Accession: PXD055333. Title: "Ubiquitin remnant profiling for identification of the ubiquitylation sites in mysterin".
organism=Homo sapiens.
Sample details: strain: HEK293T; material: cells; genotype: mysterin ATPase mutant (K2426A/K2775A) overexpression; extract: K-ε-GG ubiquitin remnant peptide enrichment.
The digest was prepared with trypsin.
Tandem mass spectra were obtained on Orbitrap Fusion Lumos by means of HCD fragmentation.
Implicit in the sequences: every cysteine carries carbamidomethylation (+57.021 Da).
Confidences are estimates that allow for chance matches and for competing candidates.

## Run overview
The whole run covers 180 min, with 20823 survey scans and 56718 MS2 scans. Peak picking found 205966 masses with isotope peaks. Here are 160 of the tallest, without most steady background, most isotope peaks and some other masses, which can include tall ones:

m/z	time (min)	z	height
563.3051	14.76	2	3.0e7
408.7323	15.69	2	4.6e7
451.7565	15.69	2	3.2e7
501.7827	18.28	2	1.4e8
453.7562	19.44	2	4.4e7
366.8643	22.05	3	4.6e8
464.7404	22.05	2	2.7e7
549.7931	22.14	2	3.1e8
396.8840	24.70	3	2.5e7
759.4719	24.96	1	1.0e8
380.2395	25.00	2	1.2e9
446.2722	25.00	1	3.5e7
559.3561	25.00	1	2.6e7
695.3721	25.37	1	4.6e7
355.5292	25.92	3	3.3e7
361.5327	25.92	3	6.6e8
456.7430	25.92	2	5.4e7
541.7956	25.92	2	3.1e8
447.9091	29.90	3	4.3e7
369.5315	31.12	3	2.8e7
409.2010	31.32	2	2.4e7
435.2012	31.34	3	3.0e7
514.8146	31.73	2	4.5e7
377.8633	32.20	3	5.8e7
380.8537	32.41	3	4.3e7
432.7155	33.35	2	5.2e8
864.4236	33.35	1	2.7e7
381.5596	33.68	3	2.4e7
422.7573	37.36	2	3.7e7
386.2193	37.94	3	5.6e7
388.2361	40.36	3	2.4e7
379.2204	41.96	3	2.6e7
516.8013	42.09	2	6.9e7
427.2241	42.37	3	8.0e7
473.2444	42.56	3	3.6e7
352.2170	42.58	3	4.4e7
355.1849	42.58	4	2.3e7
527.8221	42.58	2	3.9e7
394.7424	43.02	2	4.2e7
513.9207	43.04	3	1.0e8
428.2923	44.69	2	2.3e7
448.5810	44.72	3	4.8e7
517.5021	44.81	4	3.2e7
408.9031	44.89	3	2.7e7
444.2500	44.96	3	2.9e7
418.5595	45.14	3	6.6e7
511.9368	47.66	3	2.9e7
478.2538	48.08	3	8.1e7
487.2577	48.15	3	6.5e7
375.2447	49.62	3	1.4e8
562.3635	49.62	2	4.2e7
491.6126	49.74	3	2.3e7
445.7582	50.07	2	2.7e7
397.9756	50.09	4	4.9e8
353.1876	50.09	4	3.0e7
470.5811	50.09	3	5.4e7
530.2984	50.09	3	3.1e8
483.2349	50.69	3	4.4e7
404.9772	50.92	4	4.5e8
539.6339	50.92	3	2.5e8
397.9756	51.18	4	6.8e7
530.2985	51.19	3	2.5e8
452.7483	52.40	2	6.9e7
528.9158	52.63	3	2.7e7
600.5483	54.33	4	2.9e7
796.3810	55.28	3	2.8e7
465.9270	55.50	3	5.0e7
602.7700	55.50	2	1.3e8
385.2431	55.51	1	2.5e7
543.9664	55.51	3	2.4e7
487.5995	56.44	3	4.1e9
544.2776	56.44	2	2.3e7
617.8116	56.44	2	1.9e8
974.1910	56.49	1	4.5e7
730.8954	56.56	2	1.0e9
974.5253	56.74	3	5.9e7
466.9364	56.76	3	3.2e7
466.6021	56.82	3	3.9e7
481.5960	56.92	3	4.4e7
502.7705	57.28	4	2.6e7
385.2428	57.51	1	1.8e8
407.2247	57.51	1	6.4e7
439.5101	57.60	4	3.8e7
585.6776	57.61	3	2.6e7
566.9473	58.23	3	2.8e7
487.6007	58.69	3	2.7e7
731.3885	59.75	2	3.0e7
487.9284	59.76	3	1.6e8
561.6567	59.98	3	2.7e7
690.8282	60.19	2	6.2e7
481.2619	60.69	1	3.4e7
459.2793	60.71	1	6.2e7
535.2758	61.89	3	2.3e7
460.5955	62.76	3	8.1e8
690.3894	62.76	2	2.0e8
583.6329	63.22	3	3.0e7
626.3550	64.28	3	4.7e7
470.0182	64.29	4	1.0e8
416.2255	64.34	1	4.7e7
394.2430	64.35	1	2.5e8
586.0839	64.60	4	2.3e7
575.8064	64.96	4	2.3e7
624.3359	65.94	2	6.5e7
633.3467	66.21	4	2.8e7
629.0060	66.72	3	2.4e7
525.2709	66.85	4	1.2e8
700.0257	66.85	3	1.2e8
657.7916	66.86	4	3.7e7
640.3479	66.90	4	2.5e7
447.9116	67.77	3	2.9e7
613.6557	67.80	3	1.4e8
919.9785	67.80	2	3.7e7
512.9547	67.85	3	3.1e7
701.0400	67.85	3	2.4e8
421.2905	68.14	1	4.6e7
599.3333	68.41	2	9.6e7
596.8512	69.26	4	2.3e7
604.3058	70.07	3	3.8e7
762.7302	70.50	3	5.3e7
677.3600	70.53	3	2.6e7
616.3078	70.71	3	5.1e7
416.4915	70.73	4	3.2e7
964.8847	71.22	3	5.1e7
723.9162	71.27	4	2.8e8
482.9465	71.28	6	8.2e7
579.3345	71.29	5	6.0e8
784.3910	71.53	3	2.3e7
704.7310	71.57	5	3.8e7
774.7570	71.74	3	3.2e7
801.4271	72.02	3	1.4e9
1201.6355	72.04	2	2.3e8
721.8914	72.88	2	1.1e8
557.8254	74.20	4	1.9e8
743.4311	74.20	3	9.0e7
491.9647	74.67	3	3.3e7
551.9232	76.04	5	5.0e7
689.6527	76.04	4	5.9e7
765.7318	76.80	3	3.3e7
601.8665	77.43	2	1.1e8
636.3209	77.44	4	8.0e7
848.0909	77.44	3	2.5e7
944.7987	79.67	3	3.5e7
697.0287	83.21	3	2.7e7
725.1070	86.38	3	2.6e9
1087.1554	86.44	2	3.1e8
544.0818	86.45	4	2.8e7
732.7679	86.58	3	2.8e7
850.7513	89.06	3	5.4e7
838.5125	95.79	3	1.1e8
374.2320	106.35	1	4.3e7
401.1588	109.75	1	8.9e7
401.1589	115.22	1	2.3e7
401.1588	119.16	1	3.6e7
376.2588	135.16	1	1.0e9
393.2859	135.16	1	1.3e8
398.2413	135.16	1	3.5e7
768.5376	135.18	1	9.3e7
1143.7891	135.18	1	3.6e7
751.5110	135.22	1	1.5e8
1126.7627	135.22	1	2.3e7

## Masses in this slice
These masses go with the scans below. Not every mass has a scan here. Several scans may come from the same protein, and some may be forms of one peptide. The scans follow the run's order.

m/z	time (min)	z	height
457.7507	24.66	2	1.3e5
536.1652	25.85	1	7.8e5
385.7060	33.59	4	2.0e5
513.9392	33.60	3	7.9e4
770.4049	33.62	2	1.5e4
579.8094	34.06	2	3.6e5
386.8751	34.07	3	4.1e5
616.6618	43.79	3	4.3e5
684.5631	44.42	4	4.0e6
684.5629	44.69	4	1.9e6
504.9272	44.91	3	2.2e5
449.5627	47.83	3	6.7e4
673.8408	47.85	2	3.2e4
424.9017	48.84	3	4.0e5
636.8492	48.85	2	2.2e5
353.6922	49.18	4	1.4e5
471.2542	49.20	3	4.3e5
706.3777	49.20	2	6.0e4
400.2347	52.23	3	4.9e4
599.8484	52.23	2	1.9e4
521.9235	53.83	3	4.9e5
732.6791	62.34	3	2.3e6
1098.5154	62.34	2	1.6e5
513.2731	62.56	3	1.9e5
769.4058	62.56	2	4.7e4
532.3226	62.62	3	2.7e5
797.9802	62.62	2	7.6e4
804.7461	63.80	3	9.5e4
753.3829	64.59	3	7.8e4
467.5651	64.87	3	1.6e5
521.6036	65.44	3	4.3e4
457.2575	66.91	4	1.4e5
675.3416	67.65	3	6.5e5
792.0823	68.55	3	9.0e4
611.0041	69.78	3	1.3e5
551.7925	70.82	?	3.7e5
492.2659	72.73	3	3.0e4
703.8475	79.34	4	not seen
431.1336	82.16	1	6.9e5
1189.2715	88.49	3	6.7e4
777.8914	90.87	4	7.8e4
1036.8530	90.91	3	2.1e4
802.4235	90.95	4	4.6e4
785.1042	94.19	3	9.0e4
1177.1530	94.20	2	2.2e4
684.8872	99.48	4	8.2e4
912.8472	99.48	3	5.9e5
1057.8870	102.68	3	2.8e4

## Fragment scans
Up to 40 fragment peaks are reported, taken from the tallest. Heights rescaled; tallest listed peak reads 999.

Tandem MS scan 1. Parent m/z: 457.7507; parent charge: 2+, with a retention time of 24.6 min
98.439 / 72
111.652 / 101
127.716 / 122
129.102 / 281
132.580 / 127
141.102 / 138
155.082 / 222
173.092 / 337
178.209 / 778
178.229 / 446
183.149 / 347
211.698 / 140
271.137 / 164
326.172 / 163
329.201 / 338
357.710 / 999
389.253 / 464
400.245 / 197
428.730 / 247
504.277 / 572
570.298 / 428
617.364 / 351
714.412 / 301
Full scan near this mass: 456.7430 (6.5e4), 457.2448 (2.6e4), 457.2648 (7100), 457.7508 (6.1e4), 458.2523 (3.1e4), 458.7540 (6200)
Assignment: EAPIDK(+114.04)K
Estimated confidence: 0.90
Lower-ranked matches: EAPIDKK(+114.04), probability 0.10
Positional isomers that this scan does not fully resolve.
Assigned peaks for the leading candidate: y1-H2O (129.102) | a2 (173.092) | int. PID (326.172) | y5^2 (357.710) | y2 (389.253) | y3 (504.277) | y4 (617.364) | y5 (714.412)

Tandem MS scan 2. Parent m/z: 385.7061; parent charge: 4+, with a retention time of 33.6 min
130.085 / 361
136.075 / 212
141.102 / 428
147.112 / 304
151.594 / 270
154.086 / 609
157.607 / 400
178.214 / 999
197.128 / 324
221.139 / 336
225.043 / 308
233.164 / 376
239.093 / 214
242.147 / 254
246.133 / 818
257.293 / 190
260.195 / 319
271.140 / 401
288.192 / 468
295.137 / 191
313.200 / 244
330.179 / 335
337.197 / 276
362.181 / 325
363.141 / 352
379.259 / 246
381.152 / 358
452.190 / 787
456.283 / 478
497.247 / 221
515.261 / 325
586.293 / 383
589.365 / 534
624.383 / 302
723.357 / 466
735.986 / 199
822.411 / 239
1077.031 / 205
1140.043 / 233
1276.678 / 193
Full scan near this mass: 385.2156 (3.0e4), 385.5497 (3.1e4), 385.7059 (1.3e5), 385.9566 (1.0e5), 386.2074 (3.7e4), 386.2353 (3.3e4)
Assignment: SK(+114.04)FLQVHASSGHK
Estimated confidence: 0.99
Lower-ranked matches: n/a
Assigned peaks: y1-NH3 (130.085) | y1 (147.112) | b2 (330.179) | y7^2 (362.181) | y5-H2O (497.247) | y5 (515.261) | y6 (586.293) | y7 (723.357) | y8 (822.411)

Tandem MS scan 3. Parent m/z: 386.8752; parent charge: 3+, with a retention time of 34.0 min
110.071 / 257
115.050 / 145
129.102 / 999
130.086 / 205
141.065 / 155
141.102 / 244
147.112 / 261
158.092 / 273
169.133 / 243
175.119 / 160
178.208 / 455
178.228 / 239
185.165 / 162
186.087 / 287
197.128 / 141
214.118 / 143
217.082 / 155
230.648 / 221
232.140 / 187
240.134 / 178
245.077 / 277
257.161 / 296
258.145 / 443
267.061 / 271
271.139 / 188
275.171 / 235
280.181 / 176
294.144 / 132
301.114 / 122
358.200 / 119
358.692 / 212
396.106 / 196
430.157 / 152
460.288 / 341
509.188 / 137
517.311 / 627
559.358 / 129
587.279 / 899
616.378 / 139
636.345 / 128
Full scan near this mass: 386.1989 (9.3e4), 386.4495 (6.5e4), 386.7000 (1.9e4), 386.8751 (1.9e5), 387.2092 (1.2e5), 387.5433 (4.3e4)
Assignment: NADELVK(+114.04)QK
Estimated confidence: 0.99
Lower-ranked matches: n/a
Assigned peaks: y1-H2O (129.102) | y1-NH3 (130.086) | y1 (147.112) | a2 (158.092) | b2 (186.087) | y2-H2O (257.161) | y2-NH3 (258.145) | y2 (275.171) | b3 (301.114) | b4 (430.157) | y3 (517.311) | y4 (616.378)

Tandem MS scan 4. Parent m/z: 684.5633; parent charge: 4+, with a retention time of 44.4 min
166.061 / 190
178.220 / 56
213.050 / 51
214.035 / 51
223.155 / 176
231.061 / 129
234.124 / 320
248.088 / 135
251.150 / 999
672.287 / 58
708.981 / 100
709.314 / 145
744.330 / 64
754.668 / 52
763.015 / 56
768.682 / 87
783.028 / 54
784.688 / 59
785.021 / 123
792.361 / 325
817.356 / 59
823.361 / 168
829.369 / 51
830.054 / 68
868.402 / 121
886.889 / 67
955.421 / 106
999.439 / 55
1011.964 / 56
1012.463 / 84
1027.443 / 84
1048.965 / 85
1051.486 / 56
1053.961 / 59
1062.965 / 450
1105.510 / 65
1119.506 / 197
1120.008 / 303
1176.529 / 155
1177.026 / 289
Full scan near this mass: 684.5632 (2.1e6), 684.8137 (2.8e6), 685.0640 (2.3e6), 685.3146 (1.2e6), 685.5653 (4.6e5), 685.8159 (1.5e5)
Assignment: LHPESKDDK(+114.04)HGSYEDAVHSGALND
Estimated confidence: 0.30
Lower-ranked matches: LHPESK(+114.04)DDKHGSYEDAVHSGALND, probability 0.30
Positional isomers that this scan does not fully resolve.
Assigned peaks for the leading candidate: a2 (223.155) | y2-NH3 (231.061) | y2 (248.088) | b2 (251.150) | int. PESKDD (672.287) | b20^3 (768.682) | b21^3 (792.361) | b22^3 (830.054) | b17^2 (1011.964) | b17^2 isotope (1012.463)

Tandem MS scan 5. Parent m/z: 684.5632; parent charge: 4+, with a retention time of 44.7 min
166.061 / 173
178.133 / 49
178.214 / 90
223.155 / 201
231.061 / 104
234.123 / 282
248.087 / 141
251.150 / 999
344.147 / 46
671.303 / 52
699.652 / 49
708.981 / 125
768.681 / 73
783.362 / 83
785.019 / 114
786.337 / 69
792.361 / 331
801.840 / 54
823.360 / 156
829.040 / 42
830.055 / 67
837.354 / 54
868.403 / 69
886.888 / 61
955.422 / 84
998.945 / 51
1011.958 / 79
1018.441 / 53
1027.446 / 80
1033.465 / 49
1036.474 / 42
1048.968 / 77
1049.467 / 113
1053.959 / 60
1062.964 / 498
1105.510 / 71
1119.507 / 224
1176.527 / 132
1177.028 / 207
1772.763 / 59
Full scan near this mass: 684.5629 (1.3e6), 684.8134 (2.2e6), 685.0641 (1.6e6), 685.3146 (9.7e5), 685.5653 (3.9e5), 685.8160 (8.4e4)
Assignment: LHPESK(+114.04)DDKHGSYEDAVHSGALND
Estimated confidence: 0.80
Lower-ranked matches: LHPESKDDK(+114.04)HGSYEDAVHSGALND, probability 0.10
Positional isomers that this scan does not fully resolve.
Assigned peaks for the leading candidate: a2 (223.155) | y2-NH3 (231.061) | y2 (248.087) | b2 (251.150) | y3-NH3 (344.147) | b11-NH3^2 (671.303) | b20^3 (768.681) | y15^2 (786.337) | b21^3 (792.361) | y22^3 (829.040) | b22^3 (830.055) | b17^2 (1011.958) | b8 (1036.474)

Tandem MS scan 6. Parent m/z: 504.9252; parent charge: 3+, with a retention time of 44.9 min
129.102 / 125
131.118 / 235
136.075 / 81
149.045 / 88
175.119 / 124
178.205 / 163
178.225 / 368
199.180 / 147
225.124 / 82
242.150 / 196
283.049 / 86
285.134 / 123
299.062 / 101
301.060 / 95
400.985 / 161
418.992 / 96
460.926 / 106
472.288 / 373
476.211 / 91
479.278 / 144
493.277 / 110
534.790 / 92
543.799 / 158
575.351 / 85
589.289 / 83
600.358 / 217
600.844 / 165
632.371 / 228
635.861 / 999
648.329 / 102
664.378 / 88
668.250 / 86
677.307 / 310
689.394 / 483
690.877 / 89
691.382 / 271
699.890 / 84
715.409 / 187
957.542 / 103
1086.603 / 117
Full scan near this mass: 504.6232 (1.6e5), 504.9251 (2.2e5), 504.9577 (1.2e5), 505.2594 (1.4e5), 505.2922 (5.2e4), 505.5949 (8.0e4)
Assignment: FHYGTAFGGSK(+114.04)VK
Estimated confidence: 0.70
Lower-ranked matches: FHYGTAFGGSKVK(+114.04), probability 0.20
Positional isomers that this scan does not fully resolve.
Assigned peaks for the leading candidate: y1-H2O (129.102) | imm(Y) (136.075) | b2 (285.134) | y4 (575.351) | y5 (632.371) | b6 (677.307) | y6 (689.394)

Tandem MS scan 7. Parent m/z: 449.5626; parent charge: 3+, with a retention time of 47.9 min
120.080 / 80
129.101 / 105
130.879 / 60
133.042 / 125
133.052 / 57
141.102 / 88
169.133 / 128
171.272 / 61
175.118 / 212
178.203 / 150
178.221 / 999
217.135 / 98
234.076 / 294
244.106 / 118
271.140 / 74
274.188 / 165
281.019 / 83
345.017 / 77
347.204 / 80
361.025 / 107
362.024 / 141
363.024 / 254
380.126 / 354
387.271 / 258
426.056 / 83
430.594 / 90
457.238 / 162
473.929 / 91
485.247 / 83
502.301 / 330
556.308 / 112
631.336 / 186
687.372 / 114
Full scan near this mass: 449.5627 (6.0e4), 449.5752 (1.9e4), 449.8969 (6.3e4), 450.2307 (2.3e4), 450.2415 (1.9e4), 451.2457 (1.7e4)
Assignment: VK(+114.04)DVCEDLVR
Estimated confidence: 0.99
Lower-ranked matches: n/a
Assigned peaks: imm(C(cam)) (133.042) | y1 (175.118) | y2 (274.188) | y3 (387.271) | b3 (457.238) | y4 (502.301) | b4 (556.308) | y5 (631.336)

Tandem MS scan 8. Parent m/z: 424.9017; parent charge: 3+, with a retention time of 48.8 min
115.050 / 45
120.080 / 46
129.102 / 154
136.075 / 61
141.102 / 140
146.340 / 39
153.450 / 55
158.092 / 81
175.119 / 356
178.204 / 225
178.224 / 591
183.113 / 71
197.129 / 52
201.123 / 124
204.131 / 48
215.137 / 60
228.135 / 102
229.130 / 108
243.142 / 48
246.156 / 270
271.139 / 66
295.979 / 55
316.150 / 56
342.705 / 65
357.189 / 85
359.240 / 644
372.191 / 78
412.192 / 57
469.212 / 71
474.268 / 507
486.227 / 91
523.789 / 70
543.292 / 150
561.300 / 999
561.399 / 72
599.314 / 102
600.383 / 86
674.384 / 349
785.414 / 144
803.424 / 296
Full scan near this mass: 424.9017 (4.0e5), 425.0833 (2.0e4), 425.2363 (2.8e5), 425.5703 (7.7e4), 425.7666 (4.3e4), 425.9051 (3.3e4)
Assignment: INK(+114.04)ELSDLAR
Estimated confidence: 0.99
Lower-ranked matches: n/a
Assigned peaks: y1-NH3 (158.092) | y1 (175.119) | int. LS-H2O (183.113) | int. LS (201.123) | b2 (228.135) | y2-NH3 (229.130) | y2 (246.156) | int. LSD (316.150) | int. NK(+114.04) (357.189) | y3 (359.240) | int. K(+114.04)E (372.191) | y4 (474.268) | int. NK(+114.04)E (486.227) | y5-H2O (543.292) | y5 (561.300) | b4 (599.314) | y6 (674.384) | y7-H2O (785.414) | y7 (803.424)

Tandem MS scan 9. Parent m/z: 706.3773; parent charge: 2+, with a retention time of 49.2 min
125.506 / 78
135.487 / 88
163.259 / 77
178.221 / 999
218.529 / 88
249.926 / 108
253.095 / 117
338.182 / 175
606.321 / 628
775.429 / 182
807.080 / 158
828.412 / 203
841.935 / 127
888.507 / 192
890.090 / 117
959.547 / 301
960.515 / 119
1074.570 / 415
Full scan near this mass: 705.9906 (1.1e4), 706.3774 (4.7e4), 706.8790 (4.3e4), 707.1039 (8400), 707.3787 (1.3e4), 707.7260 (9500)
Assignment: SLHDALCVVK(+114.04)R
Estimated confidence: 0.99
Lower-ranked matches: n/a
Assigned peaks: int. HD (253.095) | b3 (338.182) | y9^2 (606.321) | y5 (775.429) | y6 (888.507) | y7 (959.547) | y8 (1074.570)

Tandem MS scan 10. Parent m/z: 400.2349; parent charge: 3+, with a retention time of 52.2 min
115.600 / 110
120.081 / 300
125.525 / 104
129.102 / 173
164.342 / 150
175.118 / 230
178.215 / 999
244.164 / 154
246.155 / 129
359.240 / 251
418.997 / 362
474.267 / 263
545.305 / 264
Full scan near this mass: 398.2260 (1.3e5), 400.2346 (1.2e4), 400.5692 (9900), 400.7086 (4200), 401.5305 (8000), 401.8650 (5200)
Assignment: QGK(+114.04)LLADLAR
Estimated confidence: 0.99
Lower-ranked matches: n/a
Assigned peaks: y1 (175.118) | y2 (246.155) | y3 (359.240) | y4 (474.267) | y5 (545.305)

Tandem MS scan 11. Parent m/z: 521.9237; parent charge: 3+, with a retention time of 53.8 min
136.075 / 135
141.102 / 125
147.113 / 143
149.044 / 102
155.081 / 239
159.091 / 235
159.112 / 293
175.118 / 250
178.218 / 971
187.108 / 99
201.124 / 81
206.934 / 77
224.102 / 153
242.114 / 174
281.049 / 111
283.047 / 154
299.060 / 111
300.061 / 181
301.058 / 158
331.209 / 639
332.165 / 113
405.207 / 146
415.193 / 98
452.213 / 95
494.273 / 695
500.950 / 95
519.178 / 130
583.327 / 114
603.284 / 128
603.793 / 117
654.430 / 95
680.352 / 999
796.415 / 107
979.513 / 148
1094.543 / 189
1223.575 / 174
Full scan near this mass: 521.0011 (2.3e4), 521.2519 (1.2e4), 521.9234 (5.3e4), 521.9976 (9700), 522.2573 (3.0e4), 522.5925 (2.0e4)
Assignment: GPSVEDGK(+114.04)WYGVR
Estimated confidence: 0.99
Lower-ranked matches: n/a
Assigned peaks: imm(Y) (136.075) | b2 (155.081) | imm(W) (159.091) | int. SV-CO (159.112) | y1 (175.118) | int. SV (187.108) | b3-H2O (224.102) | b3 (242.114) | y3 (331.209) | y5-NH3^2 (332.165) | int. DGK(+114.04) (415.193) | b5-H2O (452.213) | y4 (494.273) | y9-H2O^2 (603.284) | y5 (680.352) | y7 (979.513) | y8 (1094.543) | y9 (1223.575)

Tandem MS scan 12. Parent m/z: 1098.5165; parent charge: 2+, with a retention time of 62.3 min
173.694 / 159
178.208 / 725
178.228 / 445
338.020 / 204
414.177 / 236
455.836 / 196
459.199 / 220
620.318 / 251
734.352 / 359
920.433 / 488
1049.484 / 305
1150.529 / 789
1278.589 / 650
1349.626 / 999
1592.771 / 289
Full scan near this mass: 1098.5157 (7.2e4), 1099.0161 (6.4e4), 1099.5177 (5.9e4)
Assignment: GAGGSFQK(+114.04)AQTEWNTGTWR
Estimated confidence: 0.90
Lower-ranked matches: n/a
Assigned peaks: b6-H2O (459.199) | y5 (620.318) | y6 (734.352) | y7 (920.433) | y8 (1049.484) | y9 (1150.529) | y10 (1278.589) | y11 (1349.626)

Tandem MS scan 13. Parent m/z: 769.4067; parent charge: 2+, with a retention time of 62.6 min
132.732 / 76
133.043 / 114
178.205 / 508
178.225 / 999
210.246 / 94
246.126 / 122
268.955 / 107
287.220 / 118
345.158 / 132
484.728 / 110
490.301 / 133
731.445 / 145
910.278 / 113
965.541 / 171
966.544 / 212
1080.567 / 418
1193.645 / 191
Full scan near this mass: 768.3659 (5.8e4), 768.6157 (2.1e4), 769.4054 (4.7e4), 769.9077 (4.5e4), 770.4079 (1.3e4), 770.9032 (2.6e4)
Assignment: IACLDFSLQK(+114.04)TK
Estimated confidence: 0.80
Lower-ranked matches: IACLDFSLQKTK(+114.04), probability 0.10
Positional isomers that this scan does not fully resolve.
Assigned peaks for the leading candidate: imm(C(cam)) (133.043) | b3 (345.158) | y3 (490.301) | y5 (731.445) | y7 (965.541) | y8 (1080.567) | y9 (1193.645)

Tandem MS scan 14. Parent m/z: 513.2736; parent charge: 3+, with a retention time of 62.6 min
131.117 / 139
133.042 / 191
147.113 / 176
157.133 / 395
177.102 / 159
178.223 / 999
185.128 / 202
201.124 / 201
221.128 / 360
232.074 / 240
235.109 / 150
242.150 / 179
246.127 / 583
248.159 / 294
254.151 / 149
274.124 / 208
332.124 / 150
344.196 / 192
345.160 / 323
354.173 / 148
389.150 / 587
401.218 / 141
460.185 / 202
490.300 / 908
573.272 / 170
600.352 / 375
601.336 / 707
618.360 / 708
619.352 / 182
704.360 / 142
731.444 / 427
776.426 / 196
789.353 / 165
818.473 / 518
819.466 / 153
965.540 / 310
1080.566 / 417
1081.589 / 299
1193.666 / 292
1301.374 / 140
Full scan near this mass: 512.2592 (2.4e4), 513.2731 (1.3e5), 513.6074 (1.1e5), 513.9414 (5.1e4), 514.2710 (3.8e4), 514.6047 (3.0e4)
Assignment: IACLDFSLQK(+114.04)TK
Estimated confidence: 0.99
Lower-ranked matches: n/a
Assigned peaks: imm(C(cam)) (133.042) | y1 (147.113) | a2 (157.133) | b2 (185.128) | int. SL (201.124) | int. AC (232.074) | int. FS (235.109) | int. LQ (242.150) | int. CL-CO (246.127) | y2 (248.159) | int. CL (274.124) | int. K(+114.04)T (344.196) | b3 (345.160) | int. CLD (389.150) | int. ACLD (460.185) | y3 (490.300) | b5 (573.272) | y4-H2O (600.352) | y4-NH3 (601.336) | y4 (618.360) | y11-NH3^2 (704.360) | y5 (731.444) | b7-H2O (789.353) | y6 (818.473) | y7 (965.540) | y8 (1080.566) | y9 (1193.666)

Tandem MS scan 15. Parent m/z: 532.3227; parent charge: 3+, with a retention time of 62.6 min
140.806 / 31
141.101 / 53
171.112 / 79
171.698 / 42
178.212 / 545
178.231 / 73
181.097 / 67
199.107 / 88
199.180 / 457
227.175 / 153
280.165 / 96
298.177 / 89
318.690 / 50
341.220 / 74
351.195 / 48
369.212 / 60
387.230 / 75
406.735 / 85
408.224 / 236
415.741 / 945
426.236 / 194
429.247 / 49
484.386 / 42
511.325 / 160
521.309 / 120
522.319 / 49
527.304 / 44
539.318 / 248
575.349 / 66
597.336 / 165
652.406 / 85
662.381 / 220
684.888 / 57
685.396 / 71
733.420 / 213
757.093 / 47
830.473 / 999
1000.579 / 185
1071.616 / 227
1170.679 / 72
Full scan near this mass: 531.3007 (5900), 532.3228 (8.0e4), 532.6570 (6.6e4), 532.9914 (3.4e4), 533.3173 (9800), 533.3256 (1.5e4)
Assignment: LLPTVAGIPASK(+114.04)VSK
Estimated confidence: 0.50
Lower-ranked matches: LLPTVAGIPASKVSK(+114.04), probability 0.50
Positional isomers that this scan does not fully resolve.
Assigned peaks for the leading candidate: int. VA (171.112) | int. PT-H2O (181.097) | int. PT (199.107) | a2 (199.180) | b2 (227.175) | int. PTV-H2O (280.165) | int. PTV (298.177) | int. VAGI (341.220) | int. PTVA (369.212) | y7-H2O^2 (406.735) | y7^2 (415.741) | int. PTVAG (426.236) | int. SK(+114.04)V (429.247) | y10-H2O^2 (527.304) | int. PTVAGI (539.318) | y4 (575.349) | int. PASK(+114.04)V (597.336) | b7 (652.406) | y5 (662.381) | y13^2 (684.888) | y13^2 isotope (685.396) | y6 (733.420) | y7 (830.473) | y9 (1000.579) | y10 (1071.616) | y11 (1170.679)

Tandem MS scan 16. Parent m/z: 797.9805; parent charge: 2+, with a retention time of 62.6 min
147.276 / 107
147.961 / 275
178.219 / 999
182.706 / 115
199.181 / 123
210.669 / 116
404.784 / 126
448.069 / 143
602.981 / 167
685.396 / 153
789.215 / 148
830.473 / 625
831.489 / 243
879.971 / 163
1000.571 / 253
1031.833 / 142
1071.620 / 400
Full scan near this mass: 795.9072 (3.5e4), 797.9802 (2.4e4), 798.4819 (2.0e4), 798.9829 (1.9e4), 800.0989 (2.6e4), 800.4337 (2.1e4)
Assignment: LLPTVAGIPASK(+114.04)VSK
Estimated confidence: 0.45
Lower-ranked matches: LLPTVAGIPASKVSK(+114.04), probability 0.10
Positional isomers that this scan does not fully resolve.
Assigned peaks for the leading candidate: a2 (199.181) | y7 (830.473) | y9 (1000.571) | y10 (1071.620)

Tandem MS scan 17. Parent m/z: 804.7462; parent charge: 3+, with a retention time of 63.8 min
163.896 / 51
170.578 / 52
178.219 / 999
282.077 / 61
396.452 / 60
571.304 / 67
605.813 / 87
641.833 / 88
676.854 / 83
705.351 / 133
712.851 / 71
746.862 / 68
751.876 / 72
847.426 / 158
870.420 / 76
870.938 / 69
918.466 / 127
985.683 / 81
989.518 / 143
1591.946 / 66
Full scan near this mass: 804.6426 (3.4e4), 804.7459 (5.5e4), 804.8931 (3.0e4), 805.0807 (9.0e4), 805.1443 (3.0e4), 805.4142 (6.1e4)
Assignment: DK(+114.04)LAQQQAAAAAAAAAAASQQGSAK
Estimated confidence: 0.90
Lower-ranked matches: n/a
Assigned peaks: b11^2 (605.813) | b13^2 (676.854) | y7 (705.351) | y9 (847.426) | y10 (918.466) | y11 (989.518)

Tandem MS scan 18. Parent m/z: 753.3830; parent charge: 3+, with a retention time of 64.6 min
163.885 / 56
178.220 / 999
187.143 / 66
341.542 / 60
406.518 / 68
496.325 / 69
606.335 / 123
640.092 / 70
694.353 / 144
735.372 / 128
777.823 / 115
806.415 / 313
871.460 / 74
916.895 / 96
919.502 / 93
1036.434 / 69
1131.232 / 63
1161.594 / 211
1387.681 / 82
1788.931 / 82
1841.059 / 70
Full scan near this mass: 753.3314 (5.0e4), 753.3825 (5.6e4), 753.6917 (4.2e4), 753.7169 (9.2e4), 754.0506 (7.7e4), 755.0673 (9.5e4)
Assignment: IQK(+114.04)AQGMPEGGGALAEGFQVR
Estimated confidence: 0.90
Lower-ranked matches: n/a
Assigned peaks: y5 (606.335) | y14^2 (694.353) | y6 (735.372) | y7 (806.415) | b7 (871.460) | y8 (919.502) | y12 (1161.594) | y14 (1387.681)

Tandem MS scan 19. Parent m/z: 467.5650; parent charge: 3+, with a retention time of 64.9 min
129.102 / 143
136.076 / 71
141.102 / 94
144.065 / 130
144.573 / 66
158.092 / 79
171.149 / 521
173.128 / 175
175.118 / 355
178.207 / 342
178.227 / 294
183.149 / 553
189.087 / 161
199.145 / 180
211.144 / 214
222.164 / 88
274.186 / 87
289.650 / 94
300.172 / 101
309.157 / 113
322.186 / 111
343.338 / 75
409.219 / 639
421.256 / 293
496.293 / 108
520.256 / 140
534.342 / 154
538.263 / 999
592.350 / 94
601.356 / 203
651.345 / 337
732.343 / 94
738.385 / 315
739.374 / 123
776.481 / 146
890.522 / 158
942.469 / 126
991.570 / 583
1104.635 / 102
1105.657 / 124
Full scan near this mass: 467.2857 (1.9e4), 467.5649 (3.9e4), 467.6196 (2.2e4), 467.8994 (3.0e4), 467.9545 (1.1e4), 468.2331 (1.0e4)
Assignment: DTK(+114.04)GFSLESFR
Estimated confidence: 0.99
Lower-ranked matches: n/a
Assigned peaks: y1-NH3 (158.092) | y1 (175.118) | a2 (189.087) | y2 (322.186) | y3 (409.219) | y4-H2O (520.256) | y4 (538.263) | y5 (651.345) | b6-H2O (732.343) | y6 (738.385) | y8 (942.469)

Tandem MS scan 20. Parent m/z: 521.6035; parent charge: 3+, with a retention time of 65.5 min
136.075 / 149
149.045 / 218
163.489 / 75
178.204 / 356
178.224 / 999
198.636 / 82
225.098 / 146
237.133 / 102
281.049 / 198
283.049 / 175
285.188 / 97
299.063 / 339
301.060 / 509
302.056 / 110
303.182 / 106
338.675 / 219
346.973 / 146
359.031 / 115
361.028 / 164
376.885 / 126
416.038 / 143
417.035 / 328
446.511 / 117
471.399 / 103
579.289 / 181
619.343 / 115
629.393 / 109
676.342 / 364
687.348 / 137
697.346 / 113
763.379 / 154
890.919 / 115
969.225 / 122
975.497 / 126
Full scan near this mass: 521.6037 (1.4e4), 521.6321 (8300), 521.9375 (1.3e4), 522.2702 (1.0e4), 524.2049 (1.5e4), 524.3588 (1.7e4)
Assignment: HVISYSLSPFEQR
Estimated confidence: 0.99
Lower-ranked matches: n/a
Assigned peaks: imm(Y) (136.075) | b2 (237.133) | y2 (303.182) | y5^2 (338.675) | y4 (579.289) | y5 (676.342) | b6 (687.348) | y6 (763.379)

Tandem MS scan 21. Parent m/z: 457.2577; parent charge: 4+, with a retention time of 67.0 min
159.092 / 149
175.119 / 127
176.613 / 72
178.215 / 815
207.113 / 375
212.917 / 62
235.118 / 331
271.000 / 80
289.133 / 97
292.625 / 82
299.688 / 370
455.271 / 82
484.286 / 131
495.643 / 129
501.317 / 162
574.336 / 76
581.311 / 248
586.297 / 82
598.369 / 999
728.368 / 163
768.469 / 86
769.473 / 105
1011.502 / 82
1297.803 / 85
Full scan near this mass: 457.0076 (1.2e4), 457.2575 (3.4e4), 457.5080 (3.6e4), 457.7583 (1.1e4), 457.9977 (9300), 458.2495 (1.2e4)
Assignment: AYPHVFTK(+114.04)GIPNVLR
Estimated confidence: 0.90
Lower-ranked matches: n/a
Assigned peaks: y1 (175.119) | a2 (207.113) | int. PH (235.118) | y5^2 (299.688) | y4-NH3 (484.286) | y4 (501.317) | y5 (598.369) | y7 (768.469)

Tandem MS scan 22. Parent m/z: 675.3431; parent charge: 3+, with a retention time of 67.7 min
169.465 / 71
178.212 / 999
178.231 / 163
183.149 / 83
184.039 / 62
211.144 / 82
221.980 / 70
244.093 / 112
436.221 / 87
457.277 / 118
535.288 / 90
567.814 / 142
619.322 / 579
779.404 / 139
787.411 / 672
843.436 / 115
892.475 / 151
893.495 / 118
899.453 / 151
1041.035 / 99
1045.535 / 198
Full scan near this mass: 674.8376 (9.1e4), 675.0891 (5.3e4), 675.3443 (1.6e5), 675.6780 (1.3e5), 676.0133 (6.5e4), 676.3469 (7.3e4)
Assignment: (-17.03)-QNLPLSSGK(+114.04)SQPAPAEFR
Estimated confidence: 0.60
Lower-ranked matches: n/a
Assigned peaks: b4 (436.221) | y5 (619.322) | y7 (787.411) | y15^2 (843.436)

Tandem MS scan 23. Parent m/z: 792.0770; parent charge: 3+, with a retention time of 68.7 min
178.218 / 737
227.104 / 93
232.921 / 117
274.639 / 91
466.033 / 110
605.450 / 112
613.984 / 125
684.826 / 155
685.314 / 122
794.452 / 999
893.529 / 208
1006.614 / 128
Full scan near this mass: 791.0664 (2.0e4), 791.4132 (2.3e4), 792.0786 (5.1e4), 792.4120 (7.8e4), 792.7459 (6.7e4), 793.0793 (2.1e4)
Assignment: SHCTVK(+114.04)DPESLLVPAPLSGPR
Estimated confidence: 0.60
Lower-ranked matches: n/a
Assigned peaks: int. PE (227.104) | b11^2 (684.826) | y8 (794.452) | y9 (893.529) | y10 (1006.614)

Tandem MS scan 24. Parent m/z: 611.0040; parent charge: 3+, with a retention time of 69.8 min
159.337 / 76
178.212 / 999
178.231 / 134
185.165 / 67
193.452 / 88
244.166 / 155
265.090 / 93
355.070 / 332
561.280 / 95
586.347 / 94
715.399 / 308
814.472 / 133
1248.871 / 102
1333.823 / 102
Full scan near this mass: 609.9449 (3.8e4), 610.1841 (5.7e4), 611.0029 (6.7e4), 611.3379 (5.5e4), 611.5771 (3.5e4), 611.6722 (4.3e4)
Assignment: ETLINK(+114.04)GFVEIQTPK
Estimated confidence: 0.90
Lower-ranked matches: n/a
Assigned peaks: y2 (244.166) | int. NK(+114.04)GF (561.280) | y5 (586.347) | y6 (715.399) | y7 (814.472)

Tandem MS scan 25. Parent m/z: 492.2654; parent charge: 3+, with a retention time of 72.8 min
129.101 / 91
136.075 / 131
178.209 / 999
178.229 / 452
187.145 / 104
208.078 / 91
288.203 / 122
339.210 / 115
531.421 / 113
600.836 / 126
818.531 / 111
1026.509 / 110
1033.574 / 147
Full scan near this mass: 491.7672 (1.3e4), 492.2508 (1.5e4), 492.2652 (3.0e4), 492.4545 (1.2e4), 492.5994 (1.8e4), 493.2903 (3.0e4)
Assignment: GTPWEGGLFK(+114.04)LR
Estimated confidence: 0.75
Lower-ranked matches: n/a
Assigned peaks: y2 (288.203) | y4^2 (339.210) | y8 (1033.574)

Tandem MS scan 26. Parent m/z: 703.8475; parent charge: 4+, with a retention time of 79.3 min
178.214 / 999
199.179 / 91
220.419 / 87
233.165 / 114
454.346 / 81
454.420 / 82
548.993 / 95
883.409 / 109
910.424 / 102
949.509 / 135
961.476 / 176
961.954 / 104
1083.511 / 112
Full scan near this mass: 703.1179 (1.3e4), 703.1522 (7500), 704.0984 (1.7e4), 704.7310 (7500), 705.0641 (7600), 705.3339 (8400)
Assignment: IFGESIMIGVK(+114.04)PCIDKSVMESSDR
Estimated confidence: 0.35
Lower-ranked matches: IFGESIMIGVKPCIDK(+114.04)SVMESSDR, probability 0.25
Positional isomers that this scan does not fully resolve.
Assigned peaks for the leading candidate: a2 (233.165) | y14^2 (883.409) | y16^2 (961.476) | y18^2 (1083.511)

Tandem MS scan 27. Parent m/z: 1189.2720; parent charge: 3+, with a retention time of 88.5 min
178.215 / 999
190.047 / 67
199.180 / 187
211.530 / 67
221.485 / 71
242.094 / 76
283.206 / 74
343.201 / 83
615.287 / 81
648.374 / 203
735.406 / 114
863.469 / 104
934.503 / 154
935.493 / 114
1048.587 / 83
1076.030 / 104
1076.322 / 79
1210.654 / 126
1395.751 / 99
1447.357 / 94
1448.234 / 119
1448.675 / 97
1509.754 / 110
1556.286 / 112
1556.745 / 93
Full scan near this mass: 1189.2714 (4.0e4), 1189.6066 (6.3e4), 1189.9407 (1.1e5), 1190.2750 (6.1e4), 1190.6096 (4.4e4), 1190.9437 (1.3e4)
Assignment: IISAASEGGANVFTVSYFK(+114.04)NNAYLAQSPQLYK
Estimated confidence: 0.60
Lower-ranked matches: n/a
Assigned peaks: a2 (199.180) | int. ISAA (343.201) | y5 (648.374) | y6 (735.406) | y7 (863.469) | y8 (934.503) | y10 (1210.654)

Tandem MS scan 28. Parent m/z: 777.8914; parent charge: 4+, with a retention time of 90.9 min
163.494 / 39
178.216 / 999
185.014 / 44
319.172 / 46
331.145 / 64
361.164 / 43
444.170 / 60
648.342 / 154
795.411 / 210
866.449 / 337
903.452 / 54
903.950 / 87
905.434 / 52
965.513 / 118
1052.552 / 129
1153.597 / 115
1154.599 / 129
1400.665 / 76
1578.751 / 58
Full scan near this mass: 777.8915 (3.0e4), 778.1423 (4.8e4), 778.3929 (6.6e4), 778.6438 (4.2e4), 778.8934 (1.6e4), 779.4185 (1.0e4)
Assignment: ADQELLLYSHDNIICGITSVAFSK(+114.04)SGR
Estimated confidence: 0.90
Lower-ranked matches: n/a
Assigned peaks: y3 (319.172) | int. ICG (331.145) | b4 (444.170) | y5 (648.342) | y6 (795.411) | y7 (866.449) | y8 (965.513) | y9 (1052.552) | y10 (1153.597) | y10 isotope (1154.599)

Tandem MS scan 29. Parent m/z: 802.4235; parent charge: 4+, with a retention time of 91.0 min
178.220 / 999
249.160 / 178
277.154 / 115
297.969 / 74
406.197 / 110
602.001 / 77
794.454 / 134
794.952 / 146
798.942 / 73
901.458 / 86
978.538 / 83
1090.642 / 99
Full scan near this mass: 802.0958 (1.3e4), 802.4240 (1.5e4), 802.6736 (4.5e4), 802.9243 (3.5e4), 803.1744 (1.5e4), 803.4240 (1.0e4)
Assignment: LYEVAIDGKEEDLGSPTGELTSK(+114.04)ILSSIK
Estimated confidence: 0.55
Lower-ranked matches: n/a
Assigned peaks: a2 (249.160) | b2 (277.154) | b3 (406.197) | y14^2 (794.454) | y14^2 isotope (794.952) | y25^3 (901.458) | y9 (1090.642)

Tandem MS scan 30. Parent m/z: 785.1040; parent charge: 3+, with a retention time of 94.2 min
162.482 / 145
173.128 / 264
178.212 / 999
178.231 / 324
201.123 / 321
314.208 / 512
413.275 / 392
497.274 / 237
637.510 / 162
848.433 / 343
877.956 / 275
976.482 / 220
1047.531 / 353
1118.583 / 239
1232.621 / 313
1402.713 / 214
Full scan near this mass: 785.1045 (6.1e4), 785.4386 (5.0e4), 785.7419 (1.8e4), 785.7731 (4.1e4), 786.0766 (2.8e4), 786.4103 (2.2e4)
Assignment: SLLVIPNTLAVNAAQDSTDLVAK
Estimated confidence: 0.90
Lower-ranked matches: n/a
Assigned peaks: a2 (173.128) | b2 (201.123) | b3 (314.208) | b4 (413.275) | int. PNTLA (497.274) | y8 (848.433) | y9 (976.482) | y10 (1047.531) | y11 (1118.583) | y12 (1232.621) | y14 (1402.713)

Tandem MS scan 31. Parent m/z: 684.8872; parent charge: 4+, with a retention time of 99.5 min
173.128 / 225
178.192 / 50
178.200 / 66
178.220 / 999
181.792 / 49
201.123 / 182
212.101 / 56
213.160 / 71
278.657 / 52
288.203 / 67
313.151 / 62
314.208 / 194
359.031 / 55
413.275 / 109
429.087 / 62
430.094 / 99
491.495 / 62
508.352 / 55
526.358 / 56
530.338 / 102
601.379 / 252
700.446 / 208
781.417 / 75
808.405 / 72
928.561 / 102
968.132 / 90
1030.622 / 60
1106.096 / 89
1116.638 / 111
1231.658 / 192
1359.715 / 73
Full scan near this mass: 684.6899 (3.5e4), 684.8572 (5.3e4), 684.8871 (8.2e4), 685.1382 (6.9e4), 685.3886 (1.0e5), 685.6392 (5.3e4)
Relative to scan 30, this peptide measures about 383.23 Da heavier. Recurring here: that scan's b2, b3 and b4. Shifted by that mass: scan 30's y8 to 1231.658 (y10 here), y9 to 1359.715 (y11 here).
Assignment: SLLVIPNTLAVNAAQDSTDLVAK(+114.04)LR
Estimated confidence: 0.99
Lower-ranked matches: n/a
Assigned peaks: a2 (173.128) | b2 (201.123) | int. PN (212.101) | int. LV (213.160) | y2 (288.203) | int. PNT (313.151) | b3 (314.208) | b4 (413.275) | b5-H2O (508.352) | b5 (526.358) | y3 (530.338) | y4 (601.379) | y5 (700.446) | y7 (928.561) | y20^2 (1106.096) | y9 (1116.638) | y10 (1231.658) | y11 (1359.715)

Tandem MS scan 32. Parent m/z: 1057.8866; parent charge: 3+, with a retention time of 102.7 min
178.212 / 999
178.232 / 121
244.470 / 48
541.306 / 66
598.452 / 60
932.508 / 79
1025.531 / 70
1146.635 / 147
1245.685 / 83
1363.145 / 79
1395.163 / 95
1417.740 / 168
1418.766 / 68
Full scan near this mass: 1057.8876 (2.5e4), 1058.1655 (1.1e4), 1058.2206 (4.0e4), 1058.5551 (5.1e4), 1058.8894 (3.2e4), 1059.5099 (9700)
Assignment: SSLGPVGLDK(+114.04)MLVDDIGDVTITNDGATILK
Estimated confidence: 0.60
Lower-ranked matches: n/a
Assigned peaks: b6 (541.306) | y9 (932.508) | y11 (1146.635) | y12 (1245.685) | y14 (1417.740)

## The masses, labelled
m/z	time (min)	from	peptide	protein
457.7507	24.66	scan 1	EAPIDK(+114.04)K (site uncertain)	MYL12A (or a close relative)
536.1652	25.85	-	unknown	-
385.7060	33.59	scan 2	SK(+114.04)FLQVHASSGHK	PELO
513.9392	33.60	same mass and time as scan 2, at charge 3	SK(+114.04)FLQVHASSGHK	PELO
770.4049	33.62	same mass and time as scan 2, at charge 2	SK(+114.04)FLQVHASSGHK	PELO
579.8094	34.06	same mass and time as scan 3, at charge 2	NADELVK(+114.04)QK	TCP1
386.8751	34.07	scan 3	NADELVK(+114.04)QK	TCP1
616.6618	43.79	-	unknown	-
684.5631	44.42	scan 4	LHPESKDDK(+114.04)HGSYEDAVHSGALND (only a guess)	TCP1, if the peptide is right
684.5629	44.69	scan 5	LHPESK(+114.04)DDKHGSYEDAVHSGALND (site uncertain)	TCP1
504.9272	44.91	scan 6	FHYGTAFGGSK(+114.04)VK (site uncertain)	POLR3B
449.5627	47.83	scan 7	VK(+114.04)DVCEDLVR	POLR3B
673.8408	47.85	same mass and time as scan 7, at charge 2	VK(+114.04)DVCEDLVR	POLR3B
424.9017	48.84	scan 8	INK(+114.04)ELSDLAR	UBE2D3
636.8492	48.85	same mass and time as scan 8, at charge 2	INK(+114.04)ELSDLAR	UBE2D3
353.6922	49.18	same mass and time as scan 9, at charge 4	SLHDALCVVK(+114.04)R	TCP1
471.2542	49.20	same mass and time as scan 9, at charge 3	SLHDALCVVK(+114.04)R	TCP1
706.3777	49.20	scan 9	SLHDALCVVK(+114.04)R	TCP1
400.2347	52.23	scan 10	QGK(+114.04)LLADLAR	NMRAL1
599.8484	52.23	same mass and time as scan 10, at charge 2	QGK(+114.04)LLADLAR	NMRAL1
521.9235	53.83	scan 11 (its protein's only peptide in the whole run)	GPSVEDGK(+114.04)WYGVR	NRSN2 (rests on one peptide)
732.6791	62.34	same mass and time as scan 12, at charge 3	GAGGSFQK(+114.04)AQTEWNTGTWR	SCAMP4
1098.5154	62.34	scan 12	GAGGSFQK(+114.04)AQTEWNTGTWR	SCAMP4
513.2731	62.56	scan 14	IACLDFSLQK(+114.04)TK	TCP1
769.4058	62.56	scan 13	IACLDFSLQK(+114.04)TK (site uncertain)	TCP1
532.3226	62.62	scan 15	LLPTVAGIPASK(+114.04)VSK (site uncertain)	L3MBTL3
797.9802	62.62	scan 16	LLPTVAGIPASK(+114.04)VSK (only a guess)	L3MBTL3, if the peptide is right
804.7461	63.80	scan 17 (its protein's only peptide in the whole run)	DK(+114.04)LAQQQAAAAAAAAAAASQQGSAK	TBL1XR1 (rests on one peptide)
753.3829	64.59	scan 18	IQK(+114.04)AQGMPEGGGALAEGFQVR	MFN2
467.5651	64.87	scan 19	DTK(+114.04)GFSLESFR	DSN1
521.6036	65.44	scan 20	HVISYSLSPFEQR	UQCRQ
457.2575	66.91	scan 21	AYPHVFTK(+114.04)GIPNVLR	UQCRQ
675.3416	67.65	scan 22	(-17.03)-QNLPLSSGK(+114.04)SQPAPAEFR (uncertain)	MPST, if the peptide is right
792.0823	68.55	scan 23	SHCTVK(+114.04)DPESLLVPAPLSGPR (uncertain)	SMG8, if the peptide is right
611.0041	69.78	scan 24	ETLINK(+114.04)GFVEIQTPK	DARS1
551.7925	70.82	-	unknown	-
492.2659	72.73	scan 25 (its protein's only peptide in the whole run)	GTPWEGGLFK(+114.04)LR (uncertain)	UBE2I, if the peptide is right (rests on one peptide)
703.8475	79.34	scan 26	IFGESIMIGVK(+114.04)PCIDKSVMESSDR (only a guess)	NUP35, if the peptide is right
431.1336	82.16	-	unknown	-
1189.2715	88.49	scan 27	IISAASEGGANVFTVSYFK(+114.04)NNAYLAQSPQLYK (uncertain)	DARS1, if the peptide is right
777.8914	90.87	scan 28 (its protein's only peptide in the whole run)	ADQELLLYSHDNIICGITSVAFSK(+114.04)SGR	GNB4 (rests on one peptide)
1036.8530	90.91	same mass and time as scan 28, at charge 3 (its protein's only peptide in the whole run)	ADQELLLYSHDNIICGITSVAFSK(+114.04)SGR	GNB4 (rests on one peptide)
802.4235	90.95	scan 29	LYEVAIDGKEEDLGSPTGELTSK(+114.04)ILSSIK (uncertain)	SMG8, if the peptide is right
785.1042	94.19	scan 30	SLLVIPNTLAVNAAQDSTDLVAK	TCP1
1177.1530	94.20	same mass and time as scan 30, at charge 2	SLLVIPNTLAVNAAQDSTDLVAK	TCP1
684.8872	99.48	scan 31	SLLVIPNTLAVNAAQDSTDLVAK(+114.04)LR	TCP1
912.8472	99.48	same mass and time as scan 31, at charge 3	SLLVIPNTLAVNAAQDSTDLVAK(+114.04)LR	TCP1
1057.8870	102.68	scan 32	SSLGPVGLDK(+114.04)MLVDDIGDVTITNDGATILK (uncertain)	TCP1, if the peptide is right

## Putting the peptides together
- Scans 3, 5, 9, 13, 14, 30 and 31: 6 peptides of T-complex protein 1 subunit alpha (TCP1, P17987). These scans cover residues 103-111, 234-245, 391-401, 444-468 and 533-556 of its 556 residues. Scans 4 and 32 may belong here too.
- Scans 6 and 7: 2 peptides of DNA-directed RNA polymerase III subunit RPC2 (POLR3B, Q9NW08). These scans cover residues 958-978 of its 1133 residues.
- Scans 20 and 21: 2 peptides of Cytochrome b-c1 complex subunit 8 (UQCRQ, O14949). These scans cover residues 13-40 of its 82 residues.